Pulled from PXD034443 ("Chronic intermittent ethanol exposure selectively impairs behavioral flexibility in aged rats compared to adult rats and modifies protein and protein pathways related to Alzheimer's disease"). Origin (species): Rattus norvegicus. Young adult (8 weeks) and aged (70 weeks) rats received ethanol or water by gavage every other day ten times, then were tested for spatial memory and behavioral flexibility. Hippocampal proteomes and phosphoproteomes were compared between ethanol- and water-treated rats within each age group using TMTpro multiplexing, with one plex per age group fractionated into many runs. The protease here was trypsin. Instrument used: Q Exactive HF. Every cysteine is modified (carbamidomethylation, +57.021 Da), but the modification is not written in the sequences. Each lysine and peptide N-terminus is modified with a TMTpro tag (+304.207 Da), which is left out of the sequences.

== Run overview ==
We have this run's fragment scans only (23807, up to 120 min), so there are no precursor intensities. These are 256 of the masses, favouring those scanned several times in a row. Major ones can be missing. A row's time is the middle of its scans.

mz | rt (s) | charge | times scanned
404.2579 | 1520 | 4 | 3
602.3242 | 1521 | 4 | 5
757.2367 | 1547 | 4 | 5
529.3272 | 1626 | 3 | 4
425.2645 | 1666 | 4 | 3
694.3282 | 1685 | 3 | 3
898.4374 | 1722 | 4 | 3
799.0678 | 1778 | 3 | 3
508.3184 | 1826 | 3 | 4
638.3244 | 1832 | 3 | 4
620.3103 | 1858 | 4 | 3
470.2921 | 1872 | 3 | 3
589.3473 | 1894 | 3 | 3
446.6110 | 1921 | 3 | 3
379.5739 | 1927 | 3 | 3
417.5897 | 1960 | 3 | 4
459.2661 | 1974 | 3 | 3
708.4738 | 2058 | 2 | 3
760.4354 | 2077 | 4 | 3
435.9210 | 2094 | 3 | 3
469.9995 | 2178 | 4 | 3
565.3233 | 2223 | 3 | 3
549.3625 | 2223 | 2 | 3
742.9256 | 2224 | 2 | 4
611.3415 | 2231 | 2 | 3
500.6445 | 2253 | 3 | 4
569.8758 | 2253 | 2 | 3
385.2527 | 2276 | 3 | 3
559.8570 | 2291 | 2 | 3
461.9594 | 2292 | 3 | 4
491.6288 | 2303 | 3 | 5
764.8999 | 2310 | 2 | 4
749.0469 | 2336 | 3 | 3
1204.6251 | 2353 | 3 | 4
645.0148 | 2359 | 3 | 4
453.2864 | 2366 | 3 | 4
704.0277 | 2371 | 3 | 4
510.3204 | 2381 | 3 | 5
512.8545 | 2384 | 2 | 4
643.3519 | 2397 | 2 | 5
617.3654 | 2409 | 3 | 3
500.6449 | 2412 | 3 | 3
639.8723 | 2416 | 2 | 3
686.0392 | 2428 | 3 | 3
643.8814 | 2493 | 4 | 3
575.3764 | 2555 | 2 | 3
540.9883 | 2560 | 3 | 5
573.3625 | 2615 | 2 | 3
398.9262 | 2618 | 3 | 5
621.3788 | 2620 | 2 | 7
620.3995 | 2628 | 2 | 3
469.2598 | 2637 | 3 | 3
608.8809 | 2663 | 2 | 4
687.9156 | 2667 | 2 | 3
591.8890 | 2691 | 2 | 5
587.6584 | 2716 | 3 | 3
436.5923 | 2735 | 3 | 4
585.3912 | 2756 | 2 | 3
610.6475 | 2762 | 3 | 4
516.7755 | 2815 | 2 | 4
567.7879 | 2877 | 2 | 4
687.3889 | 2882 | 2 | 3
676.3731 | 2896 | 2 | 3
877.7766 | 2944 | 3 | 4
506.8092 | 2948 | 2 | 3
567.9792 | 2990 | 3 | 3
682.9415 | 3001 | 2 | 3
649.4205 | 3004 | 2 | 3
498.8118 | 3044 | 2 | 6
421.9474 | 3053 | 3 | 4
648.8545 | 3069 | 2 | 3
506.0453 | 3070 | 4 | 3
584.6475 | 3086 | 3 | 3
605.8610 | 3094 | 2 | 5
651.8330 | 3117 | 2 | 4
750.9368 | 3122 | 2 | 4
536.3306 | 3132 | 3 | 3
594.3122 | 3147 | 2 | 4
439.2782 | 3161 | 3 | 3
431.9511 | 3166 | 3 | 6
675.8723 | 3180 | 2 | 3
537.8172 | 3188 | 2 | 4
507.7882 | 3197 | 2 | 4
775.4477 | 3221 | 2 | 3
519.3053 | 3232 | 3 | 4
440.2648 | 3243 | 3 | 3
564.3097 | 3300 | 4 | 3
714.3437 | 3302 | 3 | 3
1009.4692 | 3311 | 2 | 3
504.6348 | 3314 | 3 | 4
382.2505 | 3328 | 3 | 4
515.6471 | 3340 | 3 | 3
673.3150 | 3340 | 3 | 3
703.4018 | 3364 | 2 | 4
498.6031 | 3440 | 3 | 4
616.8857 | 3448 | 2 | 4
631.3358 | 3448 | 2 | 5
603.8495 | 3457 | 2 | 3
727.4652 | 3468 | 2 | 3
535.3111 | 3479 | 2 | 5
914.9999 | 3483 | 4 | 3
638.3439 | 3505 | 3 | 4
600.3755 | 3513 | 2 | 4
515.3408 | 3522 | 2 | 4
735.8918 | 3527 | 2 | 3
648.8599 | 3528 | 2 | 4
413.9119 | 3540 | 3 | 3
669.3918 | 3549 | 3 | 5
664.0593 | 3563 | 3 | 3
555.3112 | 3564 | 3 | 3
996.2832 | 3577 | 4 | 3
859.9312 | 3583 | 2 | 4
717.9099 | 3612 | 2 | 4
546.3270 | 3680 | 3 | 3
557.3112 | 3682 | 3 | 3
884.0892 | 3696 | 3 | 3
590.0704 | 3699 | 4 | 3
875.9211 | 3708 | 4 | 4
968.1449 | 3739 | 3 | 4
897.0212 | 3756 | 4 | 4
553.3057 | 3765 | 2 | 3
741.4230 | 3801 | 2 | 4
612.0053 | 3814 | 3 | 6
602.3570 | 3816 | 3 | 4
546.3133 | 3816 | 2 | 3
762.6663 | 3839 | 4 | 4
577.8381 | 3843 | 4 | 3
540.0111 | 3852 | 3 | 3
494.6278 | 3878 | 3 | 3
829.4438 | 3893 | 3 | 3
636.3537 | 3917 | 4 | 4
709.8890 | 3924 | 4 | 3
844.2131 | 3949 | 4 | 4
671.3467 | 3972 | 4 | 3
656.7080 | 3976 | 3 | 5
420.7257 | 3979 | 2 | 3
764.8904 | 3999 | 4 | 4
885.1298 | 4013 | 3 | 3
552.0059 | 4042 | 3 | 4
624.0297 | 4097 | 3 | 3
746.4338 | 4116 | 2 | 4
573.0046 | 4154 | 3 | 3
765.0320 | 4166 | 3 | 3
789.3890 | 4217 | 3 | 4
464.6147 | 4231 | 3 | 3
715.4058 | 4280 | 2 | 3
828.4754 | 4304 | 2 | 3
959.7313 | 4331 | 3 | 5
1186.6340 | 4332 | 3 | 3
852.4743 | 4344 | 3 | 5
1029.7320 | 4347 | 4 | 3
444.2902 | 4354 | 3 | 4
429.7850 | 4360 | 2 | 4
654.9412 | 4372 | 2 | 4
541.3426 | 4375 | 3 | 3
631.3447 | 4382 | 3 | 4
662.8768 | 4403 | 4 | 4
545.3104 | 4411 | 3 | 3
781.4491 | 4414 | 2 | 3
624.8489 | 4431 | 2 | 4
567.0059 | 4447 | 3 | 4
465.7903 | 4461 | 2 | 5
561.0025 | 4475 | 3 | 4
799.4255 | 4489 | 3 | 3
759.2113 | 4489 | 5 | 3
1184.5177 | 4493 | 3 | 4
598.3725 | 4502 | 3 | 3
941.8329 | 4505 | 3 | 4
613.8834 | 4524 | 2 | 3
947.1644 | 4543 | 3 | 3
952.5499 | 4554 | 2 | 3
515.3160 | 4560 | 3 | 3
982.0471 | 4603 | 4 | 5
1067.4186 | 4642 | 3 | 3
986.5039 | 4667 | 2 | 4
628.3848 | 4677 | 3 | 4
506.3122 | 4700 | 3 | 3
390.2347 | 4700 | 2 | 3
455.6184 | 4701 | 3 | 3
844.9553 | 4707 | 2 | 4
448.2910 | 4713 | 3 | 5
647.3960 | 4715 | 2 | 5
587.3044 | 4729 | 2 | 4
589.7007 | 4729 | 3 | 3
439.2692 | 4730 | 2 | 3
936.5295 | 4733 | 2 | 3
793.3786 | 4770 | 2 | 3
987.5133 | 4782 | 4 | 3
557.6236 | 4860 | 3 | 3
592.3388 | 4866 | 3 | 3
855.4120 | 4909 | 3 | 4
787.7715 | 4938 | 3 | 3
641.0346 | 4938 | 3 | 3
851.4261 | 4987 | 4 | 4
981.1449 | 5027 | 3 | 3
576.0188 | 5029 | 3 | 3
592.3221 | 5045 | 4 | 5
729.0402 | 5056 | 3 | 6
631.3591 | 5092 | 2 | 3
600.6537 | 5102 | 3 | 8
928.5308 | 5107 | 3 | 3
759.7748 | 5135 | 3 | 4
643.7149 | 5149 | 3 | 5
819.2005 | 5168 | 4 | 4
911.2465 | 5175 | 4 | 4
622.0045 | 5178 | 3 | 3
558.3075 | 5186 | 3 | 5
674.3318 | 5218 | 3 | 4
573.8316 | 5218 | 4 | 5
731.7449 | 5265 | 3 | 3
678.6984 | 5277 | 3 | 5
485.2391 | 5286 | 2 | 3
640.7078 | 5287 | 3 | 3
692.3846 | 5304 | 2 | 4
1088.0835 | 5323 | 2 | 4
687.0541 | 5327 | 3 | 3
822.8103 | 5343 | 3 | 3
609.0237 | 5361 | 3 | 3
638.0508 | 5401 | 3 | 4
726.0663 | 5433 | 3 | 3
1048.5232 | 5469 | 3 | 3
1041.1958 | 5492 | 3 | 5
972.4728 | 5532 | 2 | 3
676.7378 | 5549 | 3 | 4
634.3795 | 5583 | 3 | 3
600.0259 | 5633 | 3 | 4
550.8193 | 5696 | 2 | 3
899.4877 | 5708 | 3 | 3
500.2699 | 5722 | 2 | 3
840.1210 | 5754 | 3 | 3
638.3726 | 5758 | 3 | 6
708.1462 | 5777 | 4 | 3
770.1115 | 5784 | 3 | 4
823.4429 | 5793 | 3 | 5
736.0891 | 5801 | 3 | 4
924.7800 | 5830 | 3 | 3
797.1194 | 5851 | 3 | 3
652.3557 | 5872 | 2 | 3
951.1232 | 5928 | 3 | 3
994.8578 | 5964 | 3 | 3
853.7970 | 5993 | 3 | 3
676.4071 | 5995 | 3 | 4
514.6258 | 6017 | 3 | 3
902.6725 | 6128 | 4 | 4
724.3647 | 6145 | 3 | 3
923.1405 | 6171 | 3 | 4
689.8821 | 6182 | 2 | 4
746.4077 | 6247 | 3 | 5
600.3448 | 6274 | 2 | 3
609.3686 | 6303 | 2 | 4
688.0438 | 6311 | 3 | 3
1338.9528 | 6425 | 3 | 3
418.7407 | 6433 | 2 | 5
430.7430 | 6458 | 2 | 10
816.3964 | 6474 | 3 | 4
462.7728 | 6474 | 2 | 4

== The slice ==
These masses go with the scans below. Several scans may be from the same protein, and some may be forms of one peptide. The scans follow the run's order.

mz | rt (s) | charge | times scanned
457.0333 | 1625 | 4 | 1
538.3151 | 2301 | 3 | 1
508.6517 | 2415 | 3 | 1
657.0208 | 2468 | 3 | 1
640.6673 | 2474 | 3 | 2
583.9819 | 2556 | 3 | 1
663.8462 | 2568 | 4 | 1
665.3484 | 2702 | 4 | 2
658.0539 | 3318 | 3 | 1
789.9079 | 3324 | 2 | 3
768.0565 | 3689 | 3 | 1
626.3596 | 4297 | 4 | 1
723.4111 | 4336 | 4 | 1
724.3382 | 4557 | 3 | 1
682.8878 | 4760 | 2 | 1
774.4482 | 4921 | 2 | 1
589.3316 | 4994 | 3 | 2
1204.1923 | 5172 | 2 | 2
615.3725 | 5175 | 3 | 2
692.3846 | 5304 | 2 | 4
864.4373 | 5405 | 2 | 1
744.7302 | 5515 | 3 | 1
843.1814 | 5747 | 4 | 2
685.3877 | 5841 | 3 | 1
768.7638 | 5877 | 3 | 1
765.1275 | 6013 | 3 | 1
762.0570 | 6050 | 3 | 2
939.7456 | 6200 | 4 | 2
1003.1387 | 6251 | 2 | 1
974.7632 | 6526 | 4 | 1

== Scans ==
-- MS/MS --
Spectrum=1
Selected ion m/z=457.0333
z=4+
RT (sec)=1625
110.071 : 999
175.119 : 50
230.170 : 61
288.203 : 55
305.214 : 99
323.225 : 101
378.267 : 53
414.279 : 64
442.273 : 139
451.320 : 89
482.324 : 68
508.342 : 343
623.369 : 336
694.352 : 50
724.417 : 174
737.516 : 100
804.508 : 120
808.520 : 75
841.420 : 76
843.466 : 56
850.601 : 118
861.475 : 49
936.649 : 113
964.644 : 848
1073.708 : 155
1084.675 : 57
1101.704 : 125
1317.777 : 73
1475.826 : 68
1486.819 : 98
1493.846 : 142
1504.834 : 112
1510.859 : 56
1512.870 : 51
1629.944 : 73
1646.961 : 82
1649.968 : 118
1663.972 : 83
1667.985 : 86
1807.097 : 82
Identified fragments: imm. H 110.07; intact tag 305.21; y1 451.32; y2 508.34; y3 623.37; y4 724.42; b1 737.52; y5-H2O 843.47; b2 850.60; y5 861.48; a3 936.65; b3 964.64; a4 1073.71; b4-NH3 1084.68; b4 1101.70; b6 1317.78
Suggested sequence: KLNHTDGK
Chance of being right: 99%

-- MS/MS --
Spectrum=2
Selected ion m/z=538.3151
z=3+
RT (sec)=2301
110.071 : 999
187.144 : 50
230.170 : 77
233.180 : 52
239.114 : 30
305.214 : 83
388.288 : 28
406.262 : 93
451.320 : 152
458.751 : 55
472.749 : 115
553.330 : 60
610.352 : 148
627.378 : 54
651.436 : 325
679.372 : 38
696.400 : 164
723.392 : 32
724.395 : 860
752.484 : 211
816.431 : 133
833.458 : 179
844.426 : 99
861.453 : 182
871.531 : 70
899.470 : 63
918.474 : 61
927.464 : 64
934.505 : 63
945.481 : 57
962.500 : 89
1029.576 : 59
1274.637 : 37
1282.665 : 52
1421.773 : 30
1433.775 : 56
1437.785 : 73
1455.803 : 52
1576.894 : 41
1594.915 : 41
Identified fragments: imm. H 110.07; internal HT 239.11; intact tag 305.21; b1 406.26; y1 451.32; b6-H2O²⁺ 472.75; b2 553.33; b3 610.35; y3 651.44; a4 696.40; b4 724.40; y4 752.48; a5 833.46; b5-NH3 844.43; b5 861.45; y5-H2O 871.53; a6 934.51; b6-NH3 945.48; b6 962.50
Suggested sequence: TFGNHTLSK
Chance of being right: 99%

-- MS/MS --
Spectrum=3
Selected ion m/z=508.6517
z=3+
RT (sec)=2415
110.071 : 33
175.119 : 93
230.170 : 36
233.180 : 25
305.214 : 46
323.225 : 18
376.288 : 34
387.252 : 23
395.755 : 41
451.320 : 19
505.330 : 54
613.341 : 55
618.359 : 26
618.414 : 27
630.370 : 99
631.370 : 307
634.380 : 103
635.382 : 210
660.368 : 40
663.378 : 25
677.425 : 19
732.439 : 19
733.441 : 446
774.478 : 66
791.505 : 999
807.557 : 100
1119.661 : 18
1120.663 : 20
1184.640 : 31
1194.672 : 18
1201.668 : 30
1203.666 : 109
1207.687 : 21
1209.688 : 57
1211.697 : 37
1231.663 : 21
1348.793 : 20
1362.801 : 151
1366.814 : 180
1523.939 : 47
Identified fragments: y1 175.12; intact tag 305.21; a1 376.29; y4-H2O²⁺ 387.25; b2 505.33; b3 618.41; y3-NH3 677.43; b4 733.44; y4-NH3 774.48; y4 791.51; y7 1120.66; precursor 1523.94
Suggested sequence: VTLDPSKR
Chance of being right: 99%

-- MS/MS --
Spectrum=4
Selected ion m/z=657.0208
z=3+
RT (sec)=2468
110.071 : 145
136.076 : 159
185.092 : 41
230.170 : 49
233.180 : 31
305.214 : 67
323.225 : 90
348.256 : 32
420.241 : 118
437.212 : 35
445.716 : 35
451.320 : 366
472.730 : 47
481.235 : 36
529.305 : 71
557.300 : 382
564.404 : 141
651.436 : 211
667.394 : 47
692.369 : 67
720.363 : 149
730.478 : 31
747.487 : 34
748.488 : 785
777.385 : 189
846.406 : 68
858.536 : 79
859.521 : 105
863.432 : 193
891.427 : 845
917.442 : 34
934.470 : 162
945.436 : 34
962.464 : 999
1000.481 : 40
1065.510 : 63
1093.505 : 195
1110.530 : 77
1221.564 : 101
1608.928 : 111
Identified fragments: imm. H 110.07; imm. Y 136.08; internal PS 185.09; intact tag 305.21; b1 420.24; b5-H2O²⁺ 437.21; y1 451.32; b6-H2O²⁺ 472.73; a2 529.31; b2 557.30; y2 564.40; y3 651.44; a3 692.37; b3 720.36; y4-H2O 730.48; y4 748.49; b4 777.39; y5-H2O 858.54; y5-NH3 859.52; a5 863.43; b5 891.43; a6 934.47; b6-NH3 945.44; b6 962.46; a7 1065.51; b7 1093.51; b8 1221.56
Suggested sequence: DHYGNAMQPSIK
Chance of being right: 99%

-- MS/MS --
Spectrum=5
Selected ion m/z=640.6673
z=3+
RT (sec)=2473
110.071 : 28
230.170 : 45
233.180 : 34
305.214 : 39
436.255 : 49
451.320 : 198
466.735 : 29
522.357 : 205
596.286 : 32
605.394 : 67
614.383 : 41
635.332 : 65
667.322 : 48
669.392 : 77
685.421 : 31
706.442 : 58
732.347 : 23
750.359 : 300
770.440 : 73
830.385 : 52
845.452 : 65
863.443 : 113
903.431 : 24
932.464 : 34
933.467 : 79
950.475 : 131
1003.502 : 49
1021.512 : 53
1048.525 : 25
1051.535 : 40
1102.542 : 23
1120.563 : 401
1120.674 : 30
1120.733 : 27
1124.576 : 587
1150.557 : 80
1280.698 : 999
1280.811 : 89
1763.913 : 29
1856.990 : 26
Identified fragments: intact tag 305.21; y1 451.32; y2 522.36; y3-CH4SO 605.39; b3 635.33; y3 669.39; y4-CH4SO 706.44; b4-H2O 732.35; b4 750.36; y4 770.44; b5 863.44; b6-H2O 932.46; b6 950.48; b7-H2O 1003.50; b7 1021.51; b8 1150.56
Suggested sequence: NSEDLSAETM(+15.99)AK
Chance of being right: 99%

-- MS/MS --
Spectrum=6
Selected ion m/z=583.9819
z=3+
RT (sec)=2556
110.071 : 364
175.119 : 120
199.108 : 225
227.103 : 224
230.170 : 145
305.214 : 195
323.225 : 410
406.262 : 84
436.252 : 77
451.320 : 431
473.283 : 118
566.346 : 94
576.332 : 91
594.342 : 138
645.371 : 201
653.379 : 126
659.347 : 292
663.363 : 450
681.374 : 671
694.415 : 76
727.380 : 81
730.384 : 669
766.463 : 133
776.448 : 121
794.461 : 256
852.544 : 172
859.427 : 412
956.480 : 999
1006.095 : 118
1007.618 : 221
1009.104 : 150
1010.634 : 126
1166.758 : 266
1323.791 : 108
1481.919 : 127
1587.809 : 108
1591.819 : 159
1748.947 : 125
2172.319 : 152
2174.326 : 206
Identified fragments: y1 175.12; internal PE-CO 199.11; internal PE 227.10; intact tag 305.21; b1 406.26; y4 473.28; a3 566.35; b3-H2O 576.33; b3 594.34; a4 653.38; y6 659.35; b4-H2O 663.36; b4 681.37; y7 730.38; a5 766.46; b5-H2O 776.45; b5 794.46; y8 859.43; y9 956.48
Suggested sequence: TTSSIPEAGEGQIR
Chance of being right: 99%

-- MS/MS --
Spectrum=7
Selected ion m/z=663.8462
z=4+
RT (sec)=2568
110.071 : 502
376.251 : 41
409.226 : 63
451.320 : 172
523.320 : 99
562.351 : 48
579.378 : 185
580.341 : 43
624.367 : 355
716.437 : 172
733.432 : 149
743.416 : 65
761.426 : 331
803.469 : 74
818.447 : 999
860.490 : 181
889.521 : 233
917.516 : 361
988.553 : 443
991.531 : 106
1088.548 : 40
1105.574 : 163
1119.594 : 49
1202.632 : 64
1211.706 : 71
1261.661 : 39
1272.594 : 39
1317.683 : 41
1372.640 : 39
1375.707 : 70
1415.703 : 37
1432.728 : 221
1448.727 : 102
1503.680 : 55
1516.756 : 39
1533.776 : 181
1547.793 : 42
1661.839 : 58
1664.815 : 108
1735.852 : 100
Identified fragments: imm. H 110.07; b1 376.25; y1 451.32; b2 523.32; y2-NH3 562.35; y2 579.38; b3 624.37; y3 716.44; a4 733.43; b4-H2O 743.42; b4 761.43; y4 803.47; b5 818.45; y5 860.49; a6 889.52; b6 917.52; b7 988.55; y6 991.53; y7-NH3 1088.55; y7 1105.57; b8 1119.59; b9-H2O 1202.63; y9 1261.66; y11 1375.71; y12-NH3 1415.70; y12 1432.73; b13 1448.73; y13-NH3 1516.76; y13 1533.78; b14 1547.79; b15 1661.84; y14 1664.82; y15 1735.85
Suggested sequence: AFTHGVAMTGGGGVNMGSHQK
Chance of being right: 99%

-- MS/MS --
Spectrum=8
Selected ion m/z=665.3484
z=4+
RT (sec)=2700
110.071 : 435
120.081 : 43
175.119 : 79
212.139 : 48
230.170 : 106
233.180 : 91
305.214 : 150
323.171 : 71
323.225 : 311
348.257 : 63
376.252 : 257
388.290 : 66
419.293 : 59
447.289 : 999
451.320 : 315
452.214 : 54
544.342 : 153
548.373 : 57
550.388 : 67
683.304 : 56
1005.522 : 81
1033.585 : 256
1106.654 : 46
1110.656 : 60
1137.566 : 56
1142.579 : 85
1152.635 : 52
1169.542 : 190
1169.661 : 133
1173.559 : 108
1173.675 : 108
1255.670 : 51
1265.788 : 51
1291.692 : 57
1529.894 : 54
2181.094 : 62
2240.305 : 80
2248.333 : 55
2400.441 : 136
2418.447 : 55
Identified fragments: imm. H 110.07; intact tag 305.21; internal PPQ 323.17; a1 348.26; b1 376.25; a2 419.29; b2 447.29; y1 451.32; internal PPQE 452.21; b3 544.34; y2 550.39; y6 1033.59; y7-H2O 1152.64
Suggested sequence: AAPPQELDCTTHPEEQVK
Chance of being right: 90%

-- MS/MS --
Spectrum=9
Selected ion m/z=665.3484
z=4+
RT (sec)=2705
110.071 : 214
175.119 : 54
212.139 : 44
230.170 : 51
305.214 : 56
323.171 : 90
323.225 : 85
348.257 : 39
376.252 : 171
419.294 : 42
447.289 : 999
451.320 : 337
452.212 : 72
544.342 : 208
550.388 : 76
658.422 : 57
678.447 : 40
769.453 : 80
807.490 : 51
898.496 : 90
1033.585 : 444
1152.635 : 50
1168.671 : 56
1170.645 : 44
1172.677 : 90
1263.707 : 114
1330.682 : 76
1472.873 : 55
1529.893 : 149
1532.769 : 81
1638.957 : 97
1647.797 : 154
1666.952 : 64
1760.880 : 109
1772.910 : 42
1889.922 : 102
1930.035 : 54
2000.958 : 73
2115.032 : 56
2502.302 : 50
Same precursor as scan 8 and at about the same time. The peaks in common include scan 8's b1, b2, b3, y1, y2 and y6.
Identified fragments: imm. H 110.07; intact tag 305.21; internal PPQ 323.17; a1 348.26; b1 376.25; a2 419.29; b2 447.29; y1 451.32; internal PPQE 452.21; b3 544.34; y2 550.39; y3 678.45; b5 769.45; y4 807.49; b6 898.50; y6 1033.59; y7-H2O 1152.64; y7 1170.65; y10 1532.77; y11 1647.80; y12 1760.88; y13 1889.92; y14-NH3 2000.96; y15 2115.03
Suggested sequence: AAPPQELDCTTHPEEQVK
Chance of being right: 99%

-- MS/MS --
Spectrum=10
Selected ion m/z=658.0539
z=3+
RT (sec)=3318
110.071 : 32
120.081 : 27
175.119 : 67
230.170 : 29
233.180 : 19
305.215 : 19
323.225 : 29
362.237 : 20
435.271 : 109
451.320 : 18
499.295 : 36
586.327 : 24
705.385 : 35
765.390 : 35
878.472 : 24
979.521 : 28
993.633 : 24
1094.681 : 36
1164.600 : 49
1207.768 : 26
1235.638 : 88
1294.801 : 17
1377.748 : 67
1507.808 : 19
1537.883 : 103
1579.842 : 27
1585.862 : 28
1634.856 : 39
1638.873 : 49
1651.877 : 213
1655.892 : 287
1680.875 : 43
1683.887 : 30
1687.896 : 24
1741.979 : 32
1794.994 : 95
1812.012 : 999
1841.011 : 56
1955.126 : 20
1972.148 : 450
Identified fragments: imm. F 120.08; y1 175.12; intact tag 305.22; y3 435.27; y6 765.39; y7 878.47; y8 979.52; b4 993.63; b5 1094.68; y10 1164.60; b6 1207.77; y11 1235.64; b7 1294.80; b9 1537.88; precursor 1972.15
Suggested sequence: KAGQTLSQDLFR
Chance of being right: 99%

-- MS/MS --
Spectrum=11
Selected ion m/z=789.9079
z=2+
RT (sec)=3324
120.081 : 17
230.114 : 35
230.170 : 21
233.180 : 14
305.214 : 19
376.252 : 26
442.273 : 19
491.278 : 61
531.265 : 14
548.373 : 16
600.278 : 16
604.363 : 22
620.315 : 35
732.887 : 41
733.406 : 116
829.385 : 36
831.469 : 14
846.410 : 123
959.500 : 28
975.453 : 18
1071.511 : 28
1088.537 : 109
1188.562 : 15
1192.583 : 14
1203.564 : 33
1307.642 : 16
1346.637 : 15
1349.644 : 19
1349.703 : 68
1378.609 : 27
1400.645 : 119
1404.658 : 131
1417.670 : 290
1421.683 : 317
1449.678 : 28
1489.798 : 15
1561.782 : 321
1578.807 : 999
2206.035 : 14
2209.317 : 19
Identified fragments: imm. F 120.08; y2 230.11; intact tag 305.21; b1 376.25; b2 491.28; b3 604.36; y5 620.32; b4 733.41; y7-NH3 829.39; y7 846.41; b6 959.50; y8 975.45; y9-NH3 1071.51; y9 1088.54; y10 1203.56; b9 1349.70; precursor 1578.81
Suggested sequence: ADLEPESFRPN
Chance of being right: 99%

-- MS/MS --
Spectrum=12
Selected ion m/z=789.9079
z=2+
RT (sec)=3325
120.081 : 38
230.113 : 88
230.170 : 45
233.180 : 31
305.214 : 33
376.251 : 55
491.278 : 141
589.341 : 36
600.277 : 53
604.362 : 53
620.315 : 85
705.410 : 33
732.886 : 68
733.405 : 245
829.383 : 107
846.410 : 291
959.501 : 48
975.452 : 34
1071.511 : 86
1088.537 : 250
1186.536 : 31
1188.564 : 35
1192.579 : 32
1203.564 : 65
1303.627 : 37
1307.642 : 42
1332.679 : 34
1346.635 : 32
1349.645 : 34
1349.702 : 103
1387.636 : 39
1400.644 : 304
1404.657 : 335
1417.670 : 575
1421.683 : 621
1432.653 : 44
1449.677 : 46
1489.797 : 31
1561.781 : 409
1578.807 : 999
Same precursor as scan 11 and at about the same time. Shared peaks include scan 11's b6, b9, y2, y5, y7, y8, y9 and y10.
Identified fragments: imm. F 120.08; y2 230.11; intact tag 305.21; b1 376.25; b2 491.28; b3 604.36; y5 620.32; a4 705.41; b4 733.41; y7-NH3 829.38; y7 846.41; b6 959.50; y8 975.45; y9-NH3 1071.51; y9 1088.54; y10-NH3 1186.54; y10 1203.56; b9-NH3 1332.68; b9 1349.70; precursor 1578.81
Suggested sequence: ADLEPESFRPN
Chance of being right: 99%

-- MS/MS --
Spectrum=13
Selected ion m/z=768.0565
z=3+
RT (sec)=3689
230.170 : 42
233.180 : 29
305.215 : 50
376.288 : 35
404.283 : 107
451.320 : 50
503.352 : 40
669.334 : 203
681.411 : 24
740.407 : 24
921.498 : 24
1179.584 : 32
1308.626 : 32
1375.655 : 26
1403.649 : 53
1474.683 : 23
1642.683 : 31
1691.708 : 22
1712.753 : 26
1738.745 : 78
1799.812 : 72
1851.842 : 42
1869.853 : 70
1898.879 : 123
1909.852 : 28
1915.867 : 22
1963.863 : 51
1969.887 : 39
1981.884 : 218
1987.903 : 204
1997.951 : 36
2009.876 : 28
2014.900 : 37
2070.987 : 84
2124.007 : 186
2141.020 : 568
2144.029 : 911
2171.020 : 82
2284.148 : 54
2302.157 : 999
Identified fragments: intact tag 305.22; a1 376.29; b1 404.28; y1 451.32; b2 503.35; y3 681.41; y7 1179.58; y8 1308.63; a10 1375.66; b10 1403.65; b11 1474.68; y13 1799.81; b14 1851.84; y14 1898.88; precursor 2302.16
Suggested sequence: VVSSTSEEEEAFTEK with a sodium ion in place of a proton (+21.982 Da) (unlocalised)
Chance of being right: 40%

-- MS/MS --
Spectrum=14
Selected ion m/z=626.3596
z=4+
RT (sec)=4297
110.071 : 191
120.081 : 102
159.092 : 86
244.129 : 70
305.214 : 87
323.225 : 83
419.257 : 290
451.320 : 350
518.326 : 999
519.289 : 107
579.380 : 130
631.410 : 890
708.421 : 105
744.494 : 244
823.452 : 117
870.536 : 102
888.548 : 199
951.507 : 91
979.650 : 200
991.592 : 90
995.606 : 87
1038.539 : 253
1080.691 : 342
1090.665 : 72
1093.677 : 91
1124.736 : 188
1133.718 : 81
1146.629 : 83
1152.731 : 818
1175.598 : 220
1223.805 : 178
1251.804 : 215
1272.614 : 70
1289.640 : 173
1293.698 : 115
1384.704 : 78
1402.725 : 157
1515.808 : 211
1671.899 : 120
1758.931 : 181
Identified fragments: imm. H 110.07; internal SGV 244.13; intact tag 305.21; b1 419.26; y1 451.32; b2 518.33; y2 579.38; b3 631.41; y3 708.42; b4 744.49; y4 823.45; b6-H2O 870.54; b6 888.55; y5 951.51; y6 1038.54; y7 1175.60; y8-NH3 1272.61; y8 1289.64; y9-H2O 1384.70; y9 1402.73; y10 1515.81; y12 1671.90; y13 1758.93
Suggested sequence: NVLLSGVLLNHSQDEQK
Chance of being right: 99%

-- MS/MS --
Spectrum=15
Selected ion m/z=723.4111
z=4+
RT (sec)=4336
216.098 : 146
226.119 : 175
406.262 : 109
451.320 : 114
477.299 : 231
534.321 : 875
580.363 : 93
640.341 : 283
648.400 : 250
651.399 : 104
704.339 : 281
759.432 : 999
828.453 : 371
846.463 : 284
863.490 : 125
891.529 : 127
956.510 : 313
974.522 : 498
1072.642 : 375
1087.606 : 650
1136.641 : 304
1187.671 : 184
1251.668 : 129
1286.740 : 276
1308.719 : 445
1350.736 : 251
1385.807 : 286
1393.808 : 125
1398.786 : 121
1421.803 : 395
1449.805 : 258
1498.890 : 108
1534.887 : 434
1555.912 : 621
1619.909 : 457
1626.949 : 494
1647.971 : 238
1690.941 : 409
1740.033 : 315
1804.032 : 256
Identified fragments: internal QS 216.10; internal PQ 226.12; b1 406.26; b2 477.30; b3 534.32; y6-CH4SO 640.34; y6 704.34; b5 759.43; b6-H2O 828.45; b6 846.46; b7-H2O 956.51; b7 974.52; y7-CH4SO 1072.64; b8 1087.61; y7 1136.64; y8-CH4SO 1187.67; y8 1251.67; y9-CH4SO 1286.74; y9 1350.74; y10-CH4SO 1385.81; y10 1449.81; y11-CH4SO 1498.89; y12-CH4SO 1555.91; y12 1619.91; y13-CH4SO 1626.95; y13 1690.94; y14-CH4SO 1740.03; y14 1804.03
Suggested sequence: TAGPQSQLLAGIVVDKPPSTM(+15.99)R
Chance of being right: 99%

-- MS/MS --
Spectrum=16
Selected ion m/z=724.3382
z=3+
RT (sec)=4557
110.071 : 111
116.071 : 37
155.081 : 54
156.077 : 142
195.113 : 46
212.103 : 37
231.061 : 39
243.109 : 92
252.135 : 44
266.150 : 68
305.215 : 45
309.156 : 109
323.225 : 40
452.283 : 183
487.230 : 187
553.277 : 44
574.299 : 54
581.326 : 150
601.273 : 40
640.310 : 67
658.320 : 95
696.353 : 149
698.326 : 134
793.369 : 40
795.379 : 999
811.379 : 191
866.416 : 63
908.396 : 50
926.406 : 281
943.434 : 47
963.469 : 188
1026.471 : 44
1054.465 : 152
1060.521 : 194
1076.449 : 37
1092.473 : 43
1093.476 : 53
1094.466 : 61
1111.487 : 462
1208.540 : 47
Identified fragments: imm. H 110.07; internal GP 155.08; y1 156.08; internal PP 195.11; internal PN 212.10; internal DD 231.06; y2 243.11; internal GPP 252.14; internal PPA 266.15; intact tag 305.22; internal PPN 309.16; b1 452.28; y4 487.23; internal PPNPF 553.28; internal PPAPPN 574.30; b2 581.33; y5 601.27; internal PPNPFS 640.31; b3 696.35; y6 698.33; b4-H2O 793.37; y7 795.38; b4 811.38; y8 866.42; b5-H2O 908.40; b5 926.41; y9 963.47; a6 1026.47; b6 1054.47; y10 1060.52; b7-H2O 1093.48; b7-NH3 1094.47; b7 1111.49; b8 1208.54
Suggested sequence: FEDDDQGPPAPPNPFSH
Chance of being right: 99%

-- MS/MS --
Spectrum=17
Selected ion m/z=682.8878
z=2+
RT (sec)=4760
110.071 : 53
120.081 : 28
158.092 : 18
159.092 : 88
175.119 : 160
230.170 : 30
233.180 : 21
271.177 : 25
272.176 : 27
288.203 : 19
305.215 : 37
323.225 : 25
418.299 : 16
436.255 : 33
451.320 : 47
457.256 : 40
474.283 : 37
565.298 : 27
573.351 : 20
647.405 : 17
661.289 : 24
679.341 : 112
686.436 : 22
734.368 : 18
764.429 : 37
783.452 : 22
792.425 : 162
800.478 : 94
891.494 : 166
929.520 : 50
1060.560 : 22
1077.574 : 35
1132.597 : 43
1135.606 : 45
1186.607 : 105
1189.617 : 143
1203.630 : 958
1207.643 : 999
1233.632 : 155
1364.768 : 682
Identified fragments: y1-NH3 158.09; imm. W 159.09; y1 175.12; y2-NH3 271.18; y2 288.20; intact tag 305.22; b1 436.26; y3-NH3 457.26; y3 474.28; b2 565.30; y4 573.35; b3 679.34; y5 686.44; a4 764.43; y6-NH3 783.45; b4 792.43; y6 800.48; b5 891.49; y7 929.52; b6 1077.57; precursor 1364.77
Suggested sequence: MENLVWIR
Chance of being right: 99%

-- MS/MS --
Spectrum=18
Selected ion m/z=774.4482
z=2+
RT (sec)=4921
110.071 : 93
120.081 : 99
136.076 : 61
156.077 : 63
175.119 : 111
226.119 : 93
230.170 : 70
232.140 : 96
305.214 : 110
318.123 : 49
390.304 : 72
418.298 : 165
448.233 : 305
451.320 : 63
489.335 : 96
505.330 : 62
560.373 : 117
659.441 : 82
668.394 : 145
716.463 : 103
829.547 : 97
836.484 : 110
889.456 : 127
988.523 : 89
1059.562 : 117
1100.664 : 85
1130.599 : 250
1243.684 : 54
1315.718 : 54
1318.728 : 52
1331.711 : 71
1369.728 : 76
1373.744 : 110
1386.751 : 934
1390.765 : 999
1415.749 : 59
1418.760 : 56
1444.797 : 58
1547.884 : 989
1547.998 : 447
Identified fragments: y1 175.12; intact tag 305.21; y2-NH3 318.12; a1 390.30; b1 418.30; y3 448.23; b2 489.34; b3 560.37; b4 659.44; b5 716.46; b6 829.55; y8 889.46; y9 988.52; y10 1059.56; b9 1100.66; y11 1130.60; precursor 1547.88
Suggested sequence: LAAVGLVGDLCR
Chance of being right: 99%

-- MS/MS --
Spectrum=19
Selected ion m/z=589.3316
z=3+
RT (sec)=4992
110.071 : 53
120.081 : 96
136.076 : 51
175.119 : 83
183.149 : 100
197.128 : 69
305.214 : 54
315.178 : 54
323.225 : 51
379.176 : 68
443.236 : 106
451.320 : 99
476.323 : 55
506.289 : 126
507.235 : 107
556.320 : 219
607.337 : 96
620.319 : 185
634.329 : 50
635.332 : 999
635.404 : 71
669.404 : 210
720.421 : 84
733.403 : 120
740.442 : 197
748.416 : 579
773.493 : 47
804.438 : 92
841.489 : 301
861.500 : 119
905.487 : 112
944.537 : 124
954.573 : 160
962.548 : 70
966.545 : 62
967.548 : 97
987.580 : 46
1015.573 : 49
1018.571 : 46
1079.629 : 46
Identified fragments: y1 175.12; intact tag 305.21; y3-CH4SO 315.18; y3 379.18; y4-CH4SO 443.24; b2 506.29; y4 507.24; y5-CH4SO 556.32; a3 607.34; y5 620.32; b3 635.33; y6-CH4SO 669.40; a4 720.42; y6 733.40; y7-CH4SO 740.44; b4 748.42; y7 804.44; y8-CH4SO 841.49; b5 861.50; y8 905.49; b6-H2O 944.54; y9-CH4SO 954.57; b6 962.55; b7-H2O 1015.57; y9 1018.57
Suggested sequence: SNEILTAIIQGM(+15.99)R
Chance of being right: 99%

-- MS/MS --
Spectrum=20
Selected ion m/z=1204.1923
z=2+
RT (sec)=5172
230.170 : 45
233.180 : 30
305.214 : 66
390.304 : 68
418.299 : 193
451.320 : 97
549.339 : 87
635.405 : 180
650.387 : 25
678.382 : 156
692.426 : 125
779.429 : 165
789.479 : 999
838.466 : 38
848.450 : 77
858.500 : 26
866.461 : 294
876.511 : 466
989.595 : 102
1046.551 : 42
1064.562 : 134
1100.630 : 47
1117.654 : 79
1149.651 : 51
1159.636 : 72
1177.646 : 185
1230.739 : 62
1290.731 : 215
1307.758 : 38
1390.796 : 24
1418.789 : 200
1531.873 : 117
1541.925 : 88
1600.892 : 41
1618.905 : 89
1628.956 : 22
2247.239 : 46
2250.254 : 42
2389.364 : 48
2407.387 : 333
Identified fragments: intact tag 305.21; a1 390.30; b1 418.30; y1 451.32; b2 549.34; y3 635.41; a3 650.39; b3 678.38; y4 692.43; b4 779.43; y5 789.48; a5 838.47; b5-H2O 848.45; y6-H2O 858.50; b5 866.46; y6 876.51; y7 989.60; b7-H2O 1046.55; b7 1064.56; y8-NH3 1100.63; y8 1117.65; a8 1149.65; b8-H2O 1159.64; b8 1177.65; y9 1230.74; b9 1290.73; a10 1390.80; b10 1418.79; b11 1531.87; y12 1541.93; b12-H2O 1600.89; b12 1618.91; y13 1628.96; precursor 2407.39
Suggested sequence: IMETSPTLLQISPGPSK
Chance of being right: 99%

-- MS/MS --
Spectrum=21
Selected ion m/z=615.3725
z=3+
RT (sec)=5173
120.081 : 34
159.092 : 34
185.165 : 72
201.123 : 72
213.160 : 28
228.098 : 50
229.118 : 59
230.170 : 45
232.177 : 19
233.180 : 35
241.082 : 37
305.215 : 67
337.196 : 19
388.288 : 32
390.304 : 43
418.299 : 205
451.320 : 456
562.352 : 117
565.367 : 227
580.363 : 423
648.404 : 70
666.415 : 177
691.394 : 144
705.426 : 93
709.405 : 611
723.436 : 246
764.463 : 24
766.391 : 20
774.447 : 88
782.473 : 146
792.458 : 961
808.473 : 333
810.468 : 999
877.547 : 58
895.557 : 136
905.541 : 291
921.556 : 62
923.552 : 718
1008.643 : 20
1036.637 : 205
Identified fragments: imm. F 120.08; internal LV-CO 185.17; internal SL 201.12; internal LV 213.16; internal VE 229.12; intact tag 305.22; a1 390.30; b1 418.30; y1 451.32; y2-H2O 562.35; b2 565.37; y2 580.36; b3-H2O 648.40; b3 666.42; y3-H2O 691.39; b4-H2O 705.43; y3 709.41; b4 723.44; a5 782.47; b5-H2O 792.46; y4 808.47; b5 810.47; a6 895.56; b6-H2O 905.54; y5 921.56; b6 923.55; a7 1008.64; b7 1036.64
Suggested sequence: IFTGSLLVEEK
Chance of being right: 99%

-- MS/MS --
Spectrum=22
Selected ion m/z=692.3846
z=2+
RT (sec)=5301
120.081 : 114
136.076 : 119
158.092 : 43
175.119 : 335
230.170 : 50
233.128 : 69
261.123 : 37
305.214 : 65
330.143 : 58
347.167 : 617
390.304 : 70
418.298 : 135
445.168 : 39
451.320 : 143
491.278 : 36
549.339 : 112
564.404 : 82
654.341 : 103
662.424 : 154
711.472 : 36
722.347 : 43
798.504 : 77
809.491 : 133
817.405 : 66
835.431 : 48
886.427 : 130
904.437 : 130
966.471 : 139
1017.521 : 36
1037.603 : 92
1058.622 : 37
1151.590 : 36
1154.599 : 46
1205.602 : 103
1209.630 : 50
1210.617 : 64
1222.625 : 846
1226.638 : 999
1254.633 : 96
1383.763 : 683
Identified fragments: imm. F 120.08; y1-NH3 158.09; y1 175.12; intact tag 305.21; y3-NH3 330.14; y3 347.17; a1 390.30; b1 418.30; y4-NH3 445.17; b2 549.34; b3 662.42; y6 722.35; b4 809.49; y7 835.43; y8 966.47; b6 1037.60; precursor 1383.76
Suggested sequence: IMLFIDGDR
Chance of being right: 99%

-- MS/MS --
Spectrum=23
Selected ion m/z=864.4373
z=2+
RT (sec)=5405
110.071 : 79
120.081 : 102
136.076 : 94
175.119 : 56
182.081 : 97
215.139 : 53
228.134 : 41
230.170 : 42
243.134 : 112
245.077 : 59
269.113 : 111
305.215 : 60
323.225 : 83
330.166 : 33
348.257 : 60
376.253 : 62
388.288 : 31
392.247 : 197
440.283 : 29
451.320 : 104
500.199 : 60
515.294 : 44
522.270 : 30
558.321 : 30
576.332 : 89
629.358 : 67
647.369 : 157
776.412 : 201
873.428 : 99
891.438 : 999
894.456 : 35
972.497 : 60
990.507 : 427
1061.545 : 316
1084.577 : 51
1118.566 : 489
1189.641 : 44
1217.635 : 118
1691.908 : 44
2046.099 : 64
Identified fragments: imm. Y 136.08; y1 182.08; internal LE-CO 215.14; internal VAG 228.13; internal LE 243.13; internal ED 245.08; y2 269.11; intact tag 305.22; internal LES 330.17; b1 392.25; internal PSAED 500.20; b3-H2O 558.32; b3 576.33; b4-H2O 629.36; b4 647.37; b5 776.41; b6-H2O 873.43; b6 891.44; b7-H2O 972.50; b7 990.51; b8 1061.55; b9 1118.57; a10 1189.64; b10 1217.64
Suggested sequence: SPSAEDVAGVLESY
Chance of being right: 99%

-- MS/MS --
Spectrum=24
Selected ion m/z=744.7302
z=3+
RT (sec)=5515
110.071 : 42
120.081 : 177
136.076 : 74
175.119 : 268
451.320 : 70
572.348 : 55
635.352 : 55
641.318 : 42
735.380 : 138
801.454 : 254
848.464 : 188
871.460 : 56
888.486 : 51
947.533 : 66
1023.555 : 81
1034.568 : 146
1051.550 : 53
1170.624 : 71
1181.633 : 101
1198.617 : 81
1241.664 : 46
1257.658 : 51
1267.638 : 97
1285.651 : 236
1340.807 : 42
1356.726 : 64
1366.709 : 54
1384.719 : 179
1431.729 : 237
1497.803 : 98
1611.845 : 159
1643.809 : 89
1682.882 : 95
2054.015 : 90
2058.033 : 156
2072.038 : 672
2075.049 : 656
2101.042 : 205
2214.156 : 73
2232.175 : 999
Identified fragments: imm. F 120.08; imm. Y 136.08; y1 175.12; b2-NH3 572.35; y6 735.38; b4 801.45; y7 848.46; b5-NH3 871.46; b5 888.49; y8 947.53; a6 1023.56; y9 1034.57; b6 1051.55; a7 1170.62; y10 1181.63; b7 1198.62; a8 1257.66; b8-H2O 1267.64; b8 1285.65; a9 1356.73; b9-H2O 1366.71; b9 1384.72; y12 1431.73; b10 1497.80; b11 1611.85; y14 1643.81; b12 1682.88; precursor 2232.18
Suggested sequence: RQPDSYFSVLNAFLDR
Chance of being right: 99%

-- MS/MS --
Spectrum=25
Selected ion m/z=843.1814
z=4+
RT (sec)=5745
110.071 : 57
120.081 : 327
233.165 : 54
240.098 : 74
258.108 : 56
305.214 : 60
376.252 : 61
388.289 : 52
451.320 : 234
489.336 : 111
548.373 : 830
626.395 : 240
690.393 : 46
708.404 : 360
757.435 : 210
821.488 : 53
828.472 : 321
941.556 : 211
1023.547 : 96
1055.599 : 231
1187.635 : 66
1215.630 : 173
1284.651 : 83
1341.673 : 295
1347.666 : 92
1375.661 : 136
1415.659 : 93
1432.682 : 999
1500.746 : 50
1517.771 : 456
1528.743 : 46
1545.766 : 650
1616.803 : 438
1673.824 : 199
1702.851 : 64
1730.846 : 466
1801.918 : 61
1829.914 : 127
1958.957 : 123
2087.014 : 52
Identified fragments: imm. H 110.07; imm. F 120.08; internal EQ-H2O 240.10; internal EQ 258.11; intact tag 305.21; b1 376.25; y1 451.32; b2 489.34; y2 548.37; b3 626.40; y3-H2O 690.39; y3 708.40; b4 757.44; y4 821.49; b5 828.47; b6 941.56; y6 1023.55; b7 1055.60; a8 1187.64; b8 1215.63; a9 1347.67; b9 1375.66; b10-NH3 1415.66; b10 1432.68; a11 1517.77; b11-NH3 1528.74; b11 1545.77; b12 1616.80; b13 1673.82; a14 1702.85; b14 1730.85; a15 1801.92; b15 1829.91; b16 1958.96; b17 2087.01
Suggested sequence: AIHMALNCCGIAGGVEQFISDICPK
Chance of being right: 99%

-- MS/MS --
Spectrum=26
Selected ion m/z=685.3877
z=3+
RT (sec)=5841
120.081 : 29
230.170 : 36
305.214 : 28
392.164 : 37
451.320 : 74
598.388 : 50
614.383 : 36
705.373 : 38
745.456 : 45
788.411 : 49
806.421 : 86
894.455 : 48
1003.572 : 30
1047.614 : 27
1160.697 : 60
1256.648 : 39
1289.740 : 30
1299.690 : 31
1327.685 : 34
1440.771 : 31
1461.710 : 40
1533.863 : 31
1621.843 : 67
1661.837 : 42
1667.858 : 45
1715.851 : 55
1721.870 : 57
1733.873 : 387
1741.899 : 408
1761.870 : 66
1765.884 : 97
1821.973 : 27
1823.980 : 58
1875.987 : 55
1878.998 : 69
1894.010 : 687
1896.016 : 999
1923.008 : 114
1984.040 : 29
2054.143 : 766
Identified fragments: no ion series assigned
Suggested sequence: unassigned

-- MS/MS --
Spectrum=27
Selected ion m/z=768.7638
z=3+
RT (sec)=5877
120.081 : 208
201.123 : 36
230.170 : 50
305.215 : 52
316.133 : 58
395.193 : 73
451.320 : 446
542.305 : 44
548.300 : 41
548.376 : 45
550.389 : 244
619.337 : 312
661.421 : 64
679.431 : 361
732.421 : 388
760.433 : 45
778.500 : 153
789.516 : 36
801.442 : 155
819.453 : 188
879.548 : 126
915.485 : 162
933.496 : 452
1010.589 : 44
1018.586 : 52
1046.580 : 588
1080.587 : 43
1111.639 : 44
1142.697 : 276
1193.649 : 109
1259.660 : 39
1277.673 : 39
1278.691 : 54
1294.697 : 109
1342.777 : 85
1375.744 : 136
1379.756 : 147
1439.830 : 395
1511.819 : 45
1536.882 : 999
Identified fragments: imm. F 120.08; internal LS 201.12; intact tag 305.22; y1 451.32; b2 548.30; y2 550.39; b3 619.34; y3-H2O 661.42; y3 679.43; b4 732.42; y4 778.50; b5-H2O 801.44; b5 819.45; y5 879.55; b6-H2O 915.49; b6 933.50; y6 1010.59; a7 1018.59; b7 1046.58; y7 1111.64; b8 1193.65; b9-NH3 1277.67; b9 1294.70
Suggested sequence: ENALSNLFTMTVEVK
Chance of being right: 99%

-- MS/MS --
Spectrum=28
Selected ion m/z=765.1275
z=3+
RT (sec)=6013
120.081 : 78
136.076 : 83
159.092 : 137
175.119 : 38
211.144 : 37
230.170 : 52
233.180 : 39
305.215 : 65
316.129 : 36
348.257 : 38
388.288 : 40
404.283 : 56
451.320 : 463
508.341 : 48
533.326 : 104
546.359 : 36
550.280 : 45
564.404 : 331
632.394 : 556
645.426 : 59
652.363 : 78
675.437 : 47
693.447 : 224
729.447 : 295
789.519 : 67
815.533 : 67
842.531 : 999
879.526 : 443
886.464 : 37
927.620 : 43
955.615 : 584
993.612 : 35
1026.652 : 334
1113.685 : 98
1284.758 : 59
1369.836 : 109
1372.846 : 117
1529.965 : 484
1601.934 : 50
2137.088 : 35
Identified fragments: imm. W 159.09; internal PL 211.14; intact tag 305.22; internal WE 316.13; b1 404.28; y1 451.32; b2 533.33; y2 564.40; b3 632.39; y3-H2O 675.44; y3 693.45; b4 729.45; b5 842.53; y4 879.53; a6 927.62; b6 955.62; b7 1026.65; b8 1113.69
Suggested sequence: VEVPLIASSTIWEIK
Chance of being right: 99%

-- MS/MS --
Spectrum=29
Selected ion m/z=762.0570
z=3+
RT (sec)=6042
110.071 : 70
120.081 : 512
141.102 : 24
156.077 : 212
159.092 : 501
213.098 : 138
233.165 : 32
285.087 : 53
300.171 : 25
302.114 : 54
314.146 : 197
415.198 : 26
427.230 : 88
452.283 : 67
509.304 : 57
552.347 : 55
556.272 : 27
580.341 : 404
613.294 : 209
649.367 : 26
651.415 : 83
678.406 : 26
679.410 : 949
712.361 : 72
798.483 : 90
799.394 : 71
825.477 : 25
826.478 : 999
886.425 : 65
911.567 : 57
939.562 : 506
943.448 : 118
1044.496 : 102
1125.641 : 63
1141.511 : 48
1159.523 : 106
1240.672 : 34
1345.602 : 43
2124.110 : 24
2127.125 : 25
Identified fragments: no ion series assigned
Suggested sequence: unassigned

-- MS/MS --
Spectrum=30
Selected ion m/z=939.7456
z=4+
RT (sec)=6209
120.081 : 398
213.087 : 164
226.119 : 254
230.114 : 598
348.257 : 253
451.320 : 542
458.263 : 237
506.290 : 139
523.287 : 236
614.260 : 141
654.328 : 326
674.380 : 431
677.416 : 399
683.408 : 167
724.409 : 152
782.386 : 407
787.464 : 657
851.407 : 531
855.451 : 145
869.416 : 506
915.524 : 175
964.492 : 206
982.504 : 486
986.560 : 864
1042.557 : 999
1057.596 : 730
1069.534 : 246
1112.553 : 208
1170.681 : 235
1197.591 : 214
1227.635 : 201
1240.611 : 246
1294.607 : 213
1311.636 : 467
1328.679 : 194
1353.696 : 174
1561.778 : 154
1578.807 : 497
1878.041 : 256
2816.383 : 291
Identified fragments: imm. F 120.08; internal QP 226.12; internal TAG 230.11; y1 451.32; b2 506.29; b4 674.38; y3 683.41; b5 787.46; b6 915.52; b7 986.56; y6 1042.56; b8 1057.60; b9 1170.68; y8 1227.64; y9 1328.68
Suggested sequence: SNPAIQAAIDLTAGAAGGTACVLTGQPFDTMK
Chance of being right: 90%

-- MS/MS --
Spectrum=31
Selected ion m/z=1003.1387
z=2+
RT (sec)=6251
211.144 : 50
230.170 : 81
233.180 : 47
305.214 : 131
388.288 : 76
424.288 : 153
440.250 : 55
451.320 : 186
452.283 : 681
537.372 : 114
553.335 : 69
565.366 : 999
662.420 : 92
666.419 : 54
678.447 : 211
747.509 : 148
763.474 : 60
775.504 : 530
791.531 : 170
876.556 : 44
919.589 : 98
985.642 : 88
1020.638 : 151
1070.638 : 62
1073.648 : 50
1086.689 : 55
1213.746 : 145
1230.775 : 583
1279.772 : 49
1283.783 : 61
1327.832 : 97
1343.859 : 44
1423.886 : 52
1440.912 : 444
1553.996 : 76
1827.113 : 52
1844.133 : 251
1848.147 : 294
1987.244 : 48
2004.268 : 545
Identified fragments: internal LP 211.14; intact tag 305.21; a1 424.29; internal PLTQ 440.25; y1 451.32; b1 452.28; a2 537.37; internal PLTQL 553.34; b2 565.37; b3 662.42; internal PLTQLL 666.42; y3 678.45; a4 747.51; b4 775.50; y4 791.53; y5 919.59; b6 985.64; y6 1020.64; b7 1086.69; y8-NH3 1213.75; y8 1230.78; b9 1327.83; y9 1343.86; b10-NH3 1423.89; b10 1440.91; y11 1554.00
Suggested sequence: FLPLPLTQLLNK
Chance of being right: 99%

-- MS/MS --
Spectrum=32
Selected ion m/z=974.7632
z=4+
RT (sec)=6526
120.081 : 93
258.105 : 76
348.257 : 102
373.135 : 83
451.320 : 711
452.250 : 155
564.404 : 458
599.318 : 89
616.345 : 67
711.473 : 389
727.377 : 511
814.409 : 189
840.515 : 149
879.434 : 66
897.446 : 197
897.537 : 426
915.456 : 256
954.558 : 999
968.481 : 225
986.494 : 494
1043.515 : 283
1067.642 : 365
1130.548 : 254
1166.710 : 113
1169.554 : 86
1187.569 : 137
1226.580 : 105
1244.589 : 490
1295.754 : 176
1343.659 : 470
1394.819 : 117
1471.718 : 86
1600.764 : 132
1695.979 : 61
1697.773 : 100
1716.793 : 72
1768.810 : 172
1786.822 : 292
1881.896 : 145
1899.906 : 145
Identified fragments: imm. F 120.08; internal QED 373.14; y1 451.32; b1 452.25; y2 564.40; b2 599.32; y3 711.47; b3 727.38; b4 814.41; y4 840.52; b5-H2O 897.45; y5 897.54; b5 915.46; y6 954.56; b6-H2O 968.48; b6 986.49; b7 1043.52; y7 1067.64; b8 1130.55; y8 1166.71; b9-H2O 1169.55; b9 1187.57; b10-H2O 1226.58; b10 1244.59; y9 1295.75; b11 1343.66; y10 1394.82; b12 1471.72; b13 1600.76; y13 1695.98; b14-H2O 1697.77; b15-H2O 1768.81; b15 1786.82; b16-H2O 1881.90; b16 1899.91
Suggested sequence: M(+15.99)FQSTAGSGGVQEDALMAVSTLVEVLGGEFLK
Chance of being right: 99%

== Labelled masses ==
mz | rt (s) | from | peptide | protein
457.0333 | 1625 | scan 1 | KLNHTDGK | Camsap2
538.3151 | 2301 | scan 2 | TFGNHTLSK | Oxr1
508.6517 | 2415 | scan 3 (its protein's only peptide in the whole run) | VTLDPSKR | Mark4 (rests on one peptide)
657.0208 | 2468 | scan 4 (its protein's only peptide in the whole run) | DHYGNAMQPSIK | Phyhipl (rests on one peptide)
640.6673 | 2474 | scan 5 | NSEDLSAETM(+15.99)AK | Ppme1
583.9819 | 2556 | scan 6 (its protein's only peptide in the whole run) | TTSSIPEAGEGQIR | Isca2 (rests on one peptide)
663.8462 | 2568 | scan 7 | AFTHGVAMTGGGGVNMGSHQK | Add3
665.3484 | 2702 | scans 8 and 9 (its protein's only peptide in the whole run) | AAPPQELDCTTHPEEQVK | Regulator of steroidogenic factor-1 (Q9JIK3) (rests on one peptide)
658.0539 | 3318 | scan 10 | KAGQTLSQDLFR | Hibch
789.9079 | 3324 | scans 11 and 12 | ADLEPESFRPN | Oxr1
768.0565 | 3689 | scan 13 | VVSSTSEEEEAFTEK and a sodium ion in place of a proton (+21.982 Da), position not fixed by the fragments (only a guess) | Oxr1, if the peptide is right
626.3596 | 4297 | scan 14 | NVLLSGVLLNHSQDEQK | Crppa
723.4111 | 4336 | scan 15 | TAGPQSQLLAGIVVDKPPSTM(+15.99)R | Add3
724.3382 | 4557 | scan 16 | FEDDDQGPPAPPNPFSH | Add3
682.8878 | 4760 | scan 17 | MENLVWIR | Crppa
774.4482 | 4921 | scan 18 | LAAVGLVGDLCR | Kpnb1
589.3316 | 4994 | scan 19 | SNEILTAIIQGM(+15.99)R | Kpnb1
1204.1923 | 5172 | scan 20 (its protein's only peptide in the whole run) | IMETSPTLLQISPGPSK | Rab11fip5 (rests on one peptide)
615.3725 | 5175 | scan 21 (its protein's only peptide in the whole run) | IFTGSLLVEEK | Madd (rests on one peptide)
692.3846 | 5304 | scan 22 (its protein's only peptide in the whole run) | IMLFIDGDR | Xpnpep1 (rests on one peptide)
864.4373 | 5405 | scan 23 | SPSAEDVAGVLESY | Hibch
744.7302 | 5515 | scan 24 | RQPDSYFSVLNAFLDR | Atg4b
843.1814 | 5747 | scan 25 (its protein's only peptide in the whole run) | AIHMALNCCGIAGGVEQFISDICPK | Cd9 (rests on one peptide)
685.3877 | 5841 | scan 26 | unlabelled | -
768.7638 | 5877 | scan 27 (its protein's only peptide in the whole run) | ENALSNLFTMTVEVK | Tmem87a (rests on one peptide)
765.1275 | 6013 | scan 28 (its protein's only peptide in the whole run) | VEVPLIASSTIWEIK | St7 (rests on one peptide)
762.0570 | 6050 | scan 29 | unlabelled | -
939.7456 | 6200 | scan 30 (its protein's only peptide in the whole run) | SNPAIQAAIDLTAGAAGGTACVLTGQPFDTMK | Slc25a15 (rests on one peptide)
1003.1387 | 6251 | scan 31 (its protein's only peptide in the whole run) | FLPLPLTQLLNK | Retsat (rests on one peptide)
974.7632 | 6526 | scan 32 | M(+15.99)FQSTAGSGGVQEDALMAVSTLVEVLGGEFLK | Kpnb1

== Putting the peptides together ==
- Scans 2, 11 and 12: 2 peptides of Oxidation resistance protein 1 (Oxr1, Q4V8B0). These scans cover residues 662-672 and 816-824 of its 839 residues. Scan 13 may belong here too.
- Scans 7, 15 and 16: 3 peptides of Gamma-adducin (Add3, Q62847). These scans cover residues 343-363 and 518-556 of its 705 residues.
- Scans 10 and 23: 2 peptides of 3-hydroxyisobutyryl-CoA hydrolase, mitochondrial (Hibch, Q5XIE6). These scans cover residues 107-118 and 233-246 of its 385 residues.
- Scans 14 and 17: 2 peptides of D-ribitol-5-phosphate cytidylyltransferase (Crppa, Q5S6T3). These scans cover residues 384-391 and 401-417 of its 447 residues.
- Scans 18, 19 and 32: 3 peptides of Importin subunit beta-1 (Kpnb1, P52296). These scans cover residues 169-181, 613-644 and 667-678 of its 875 residues.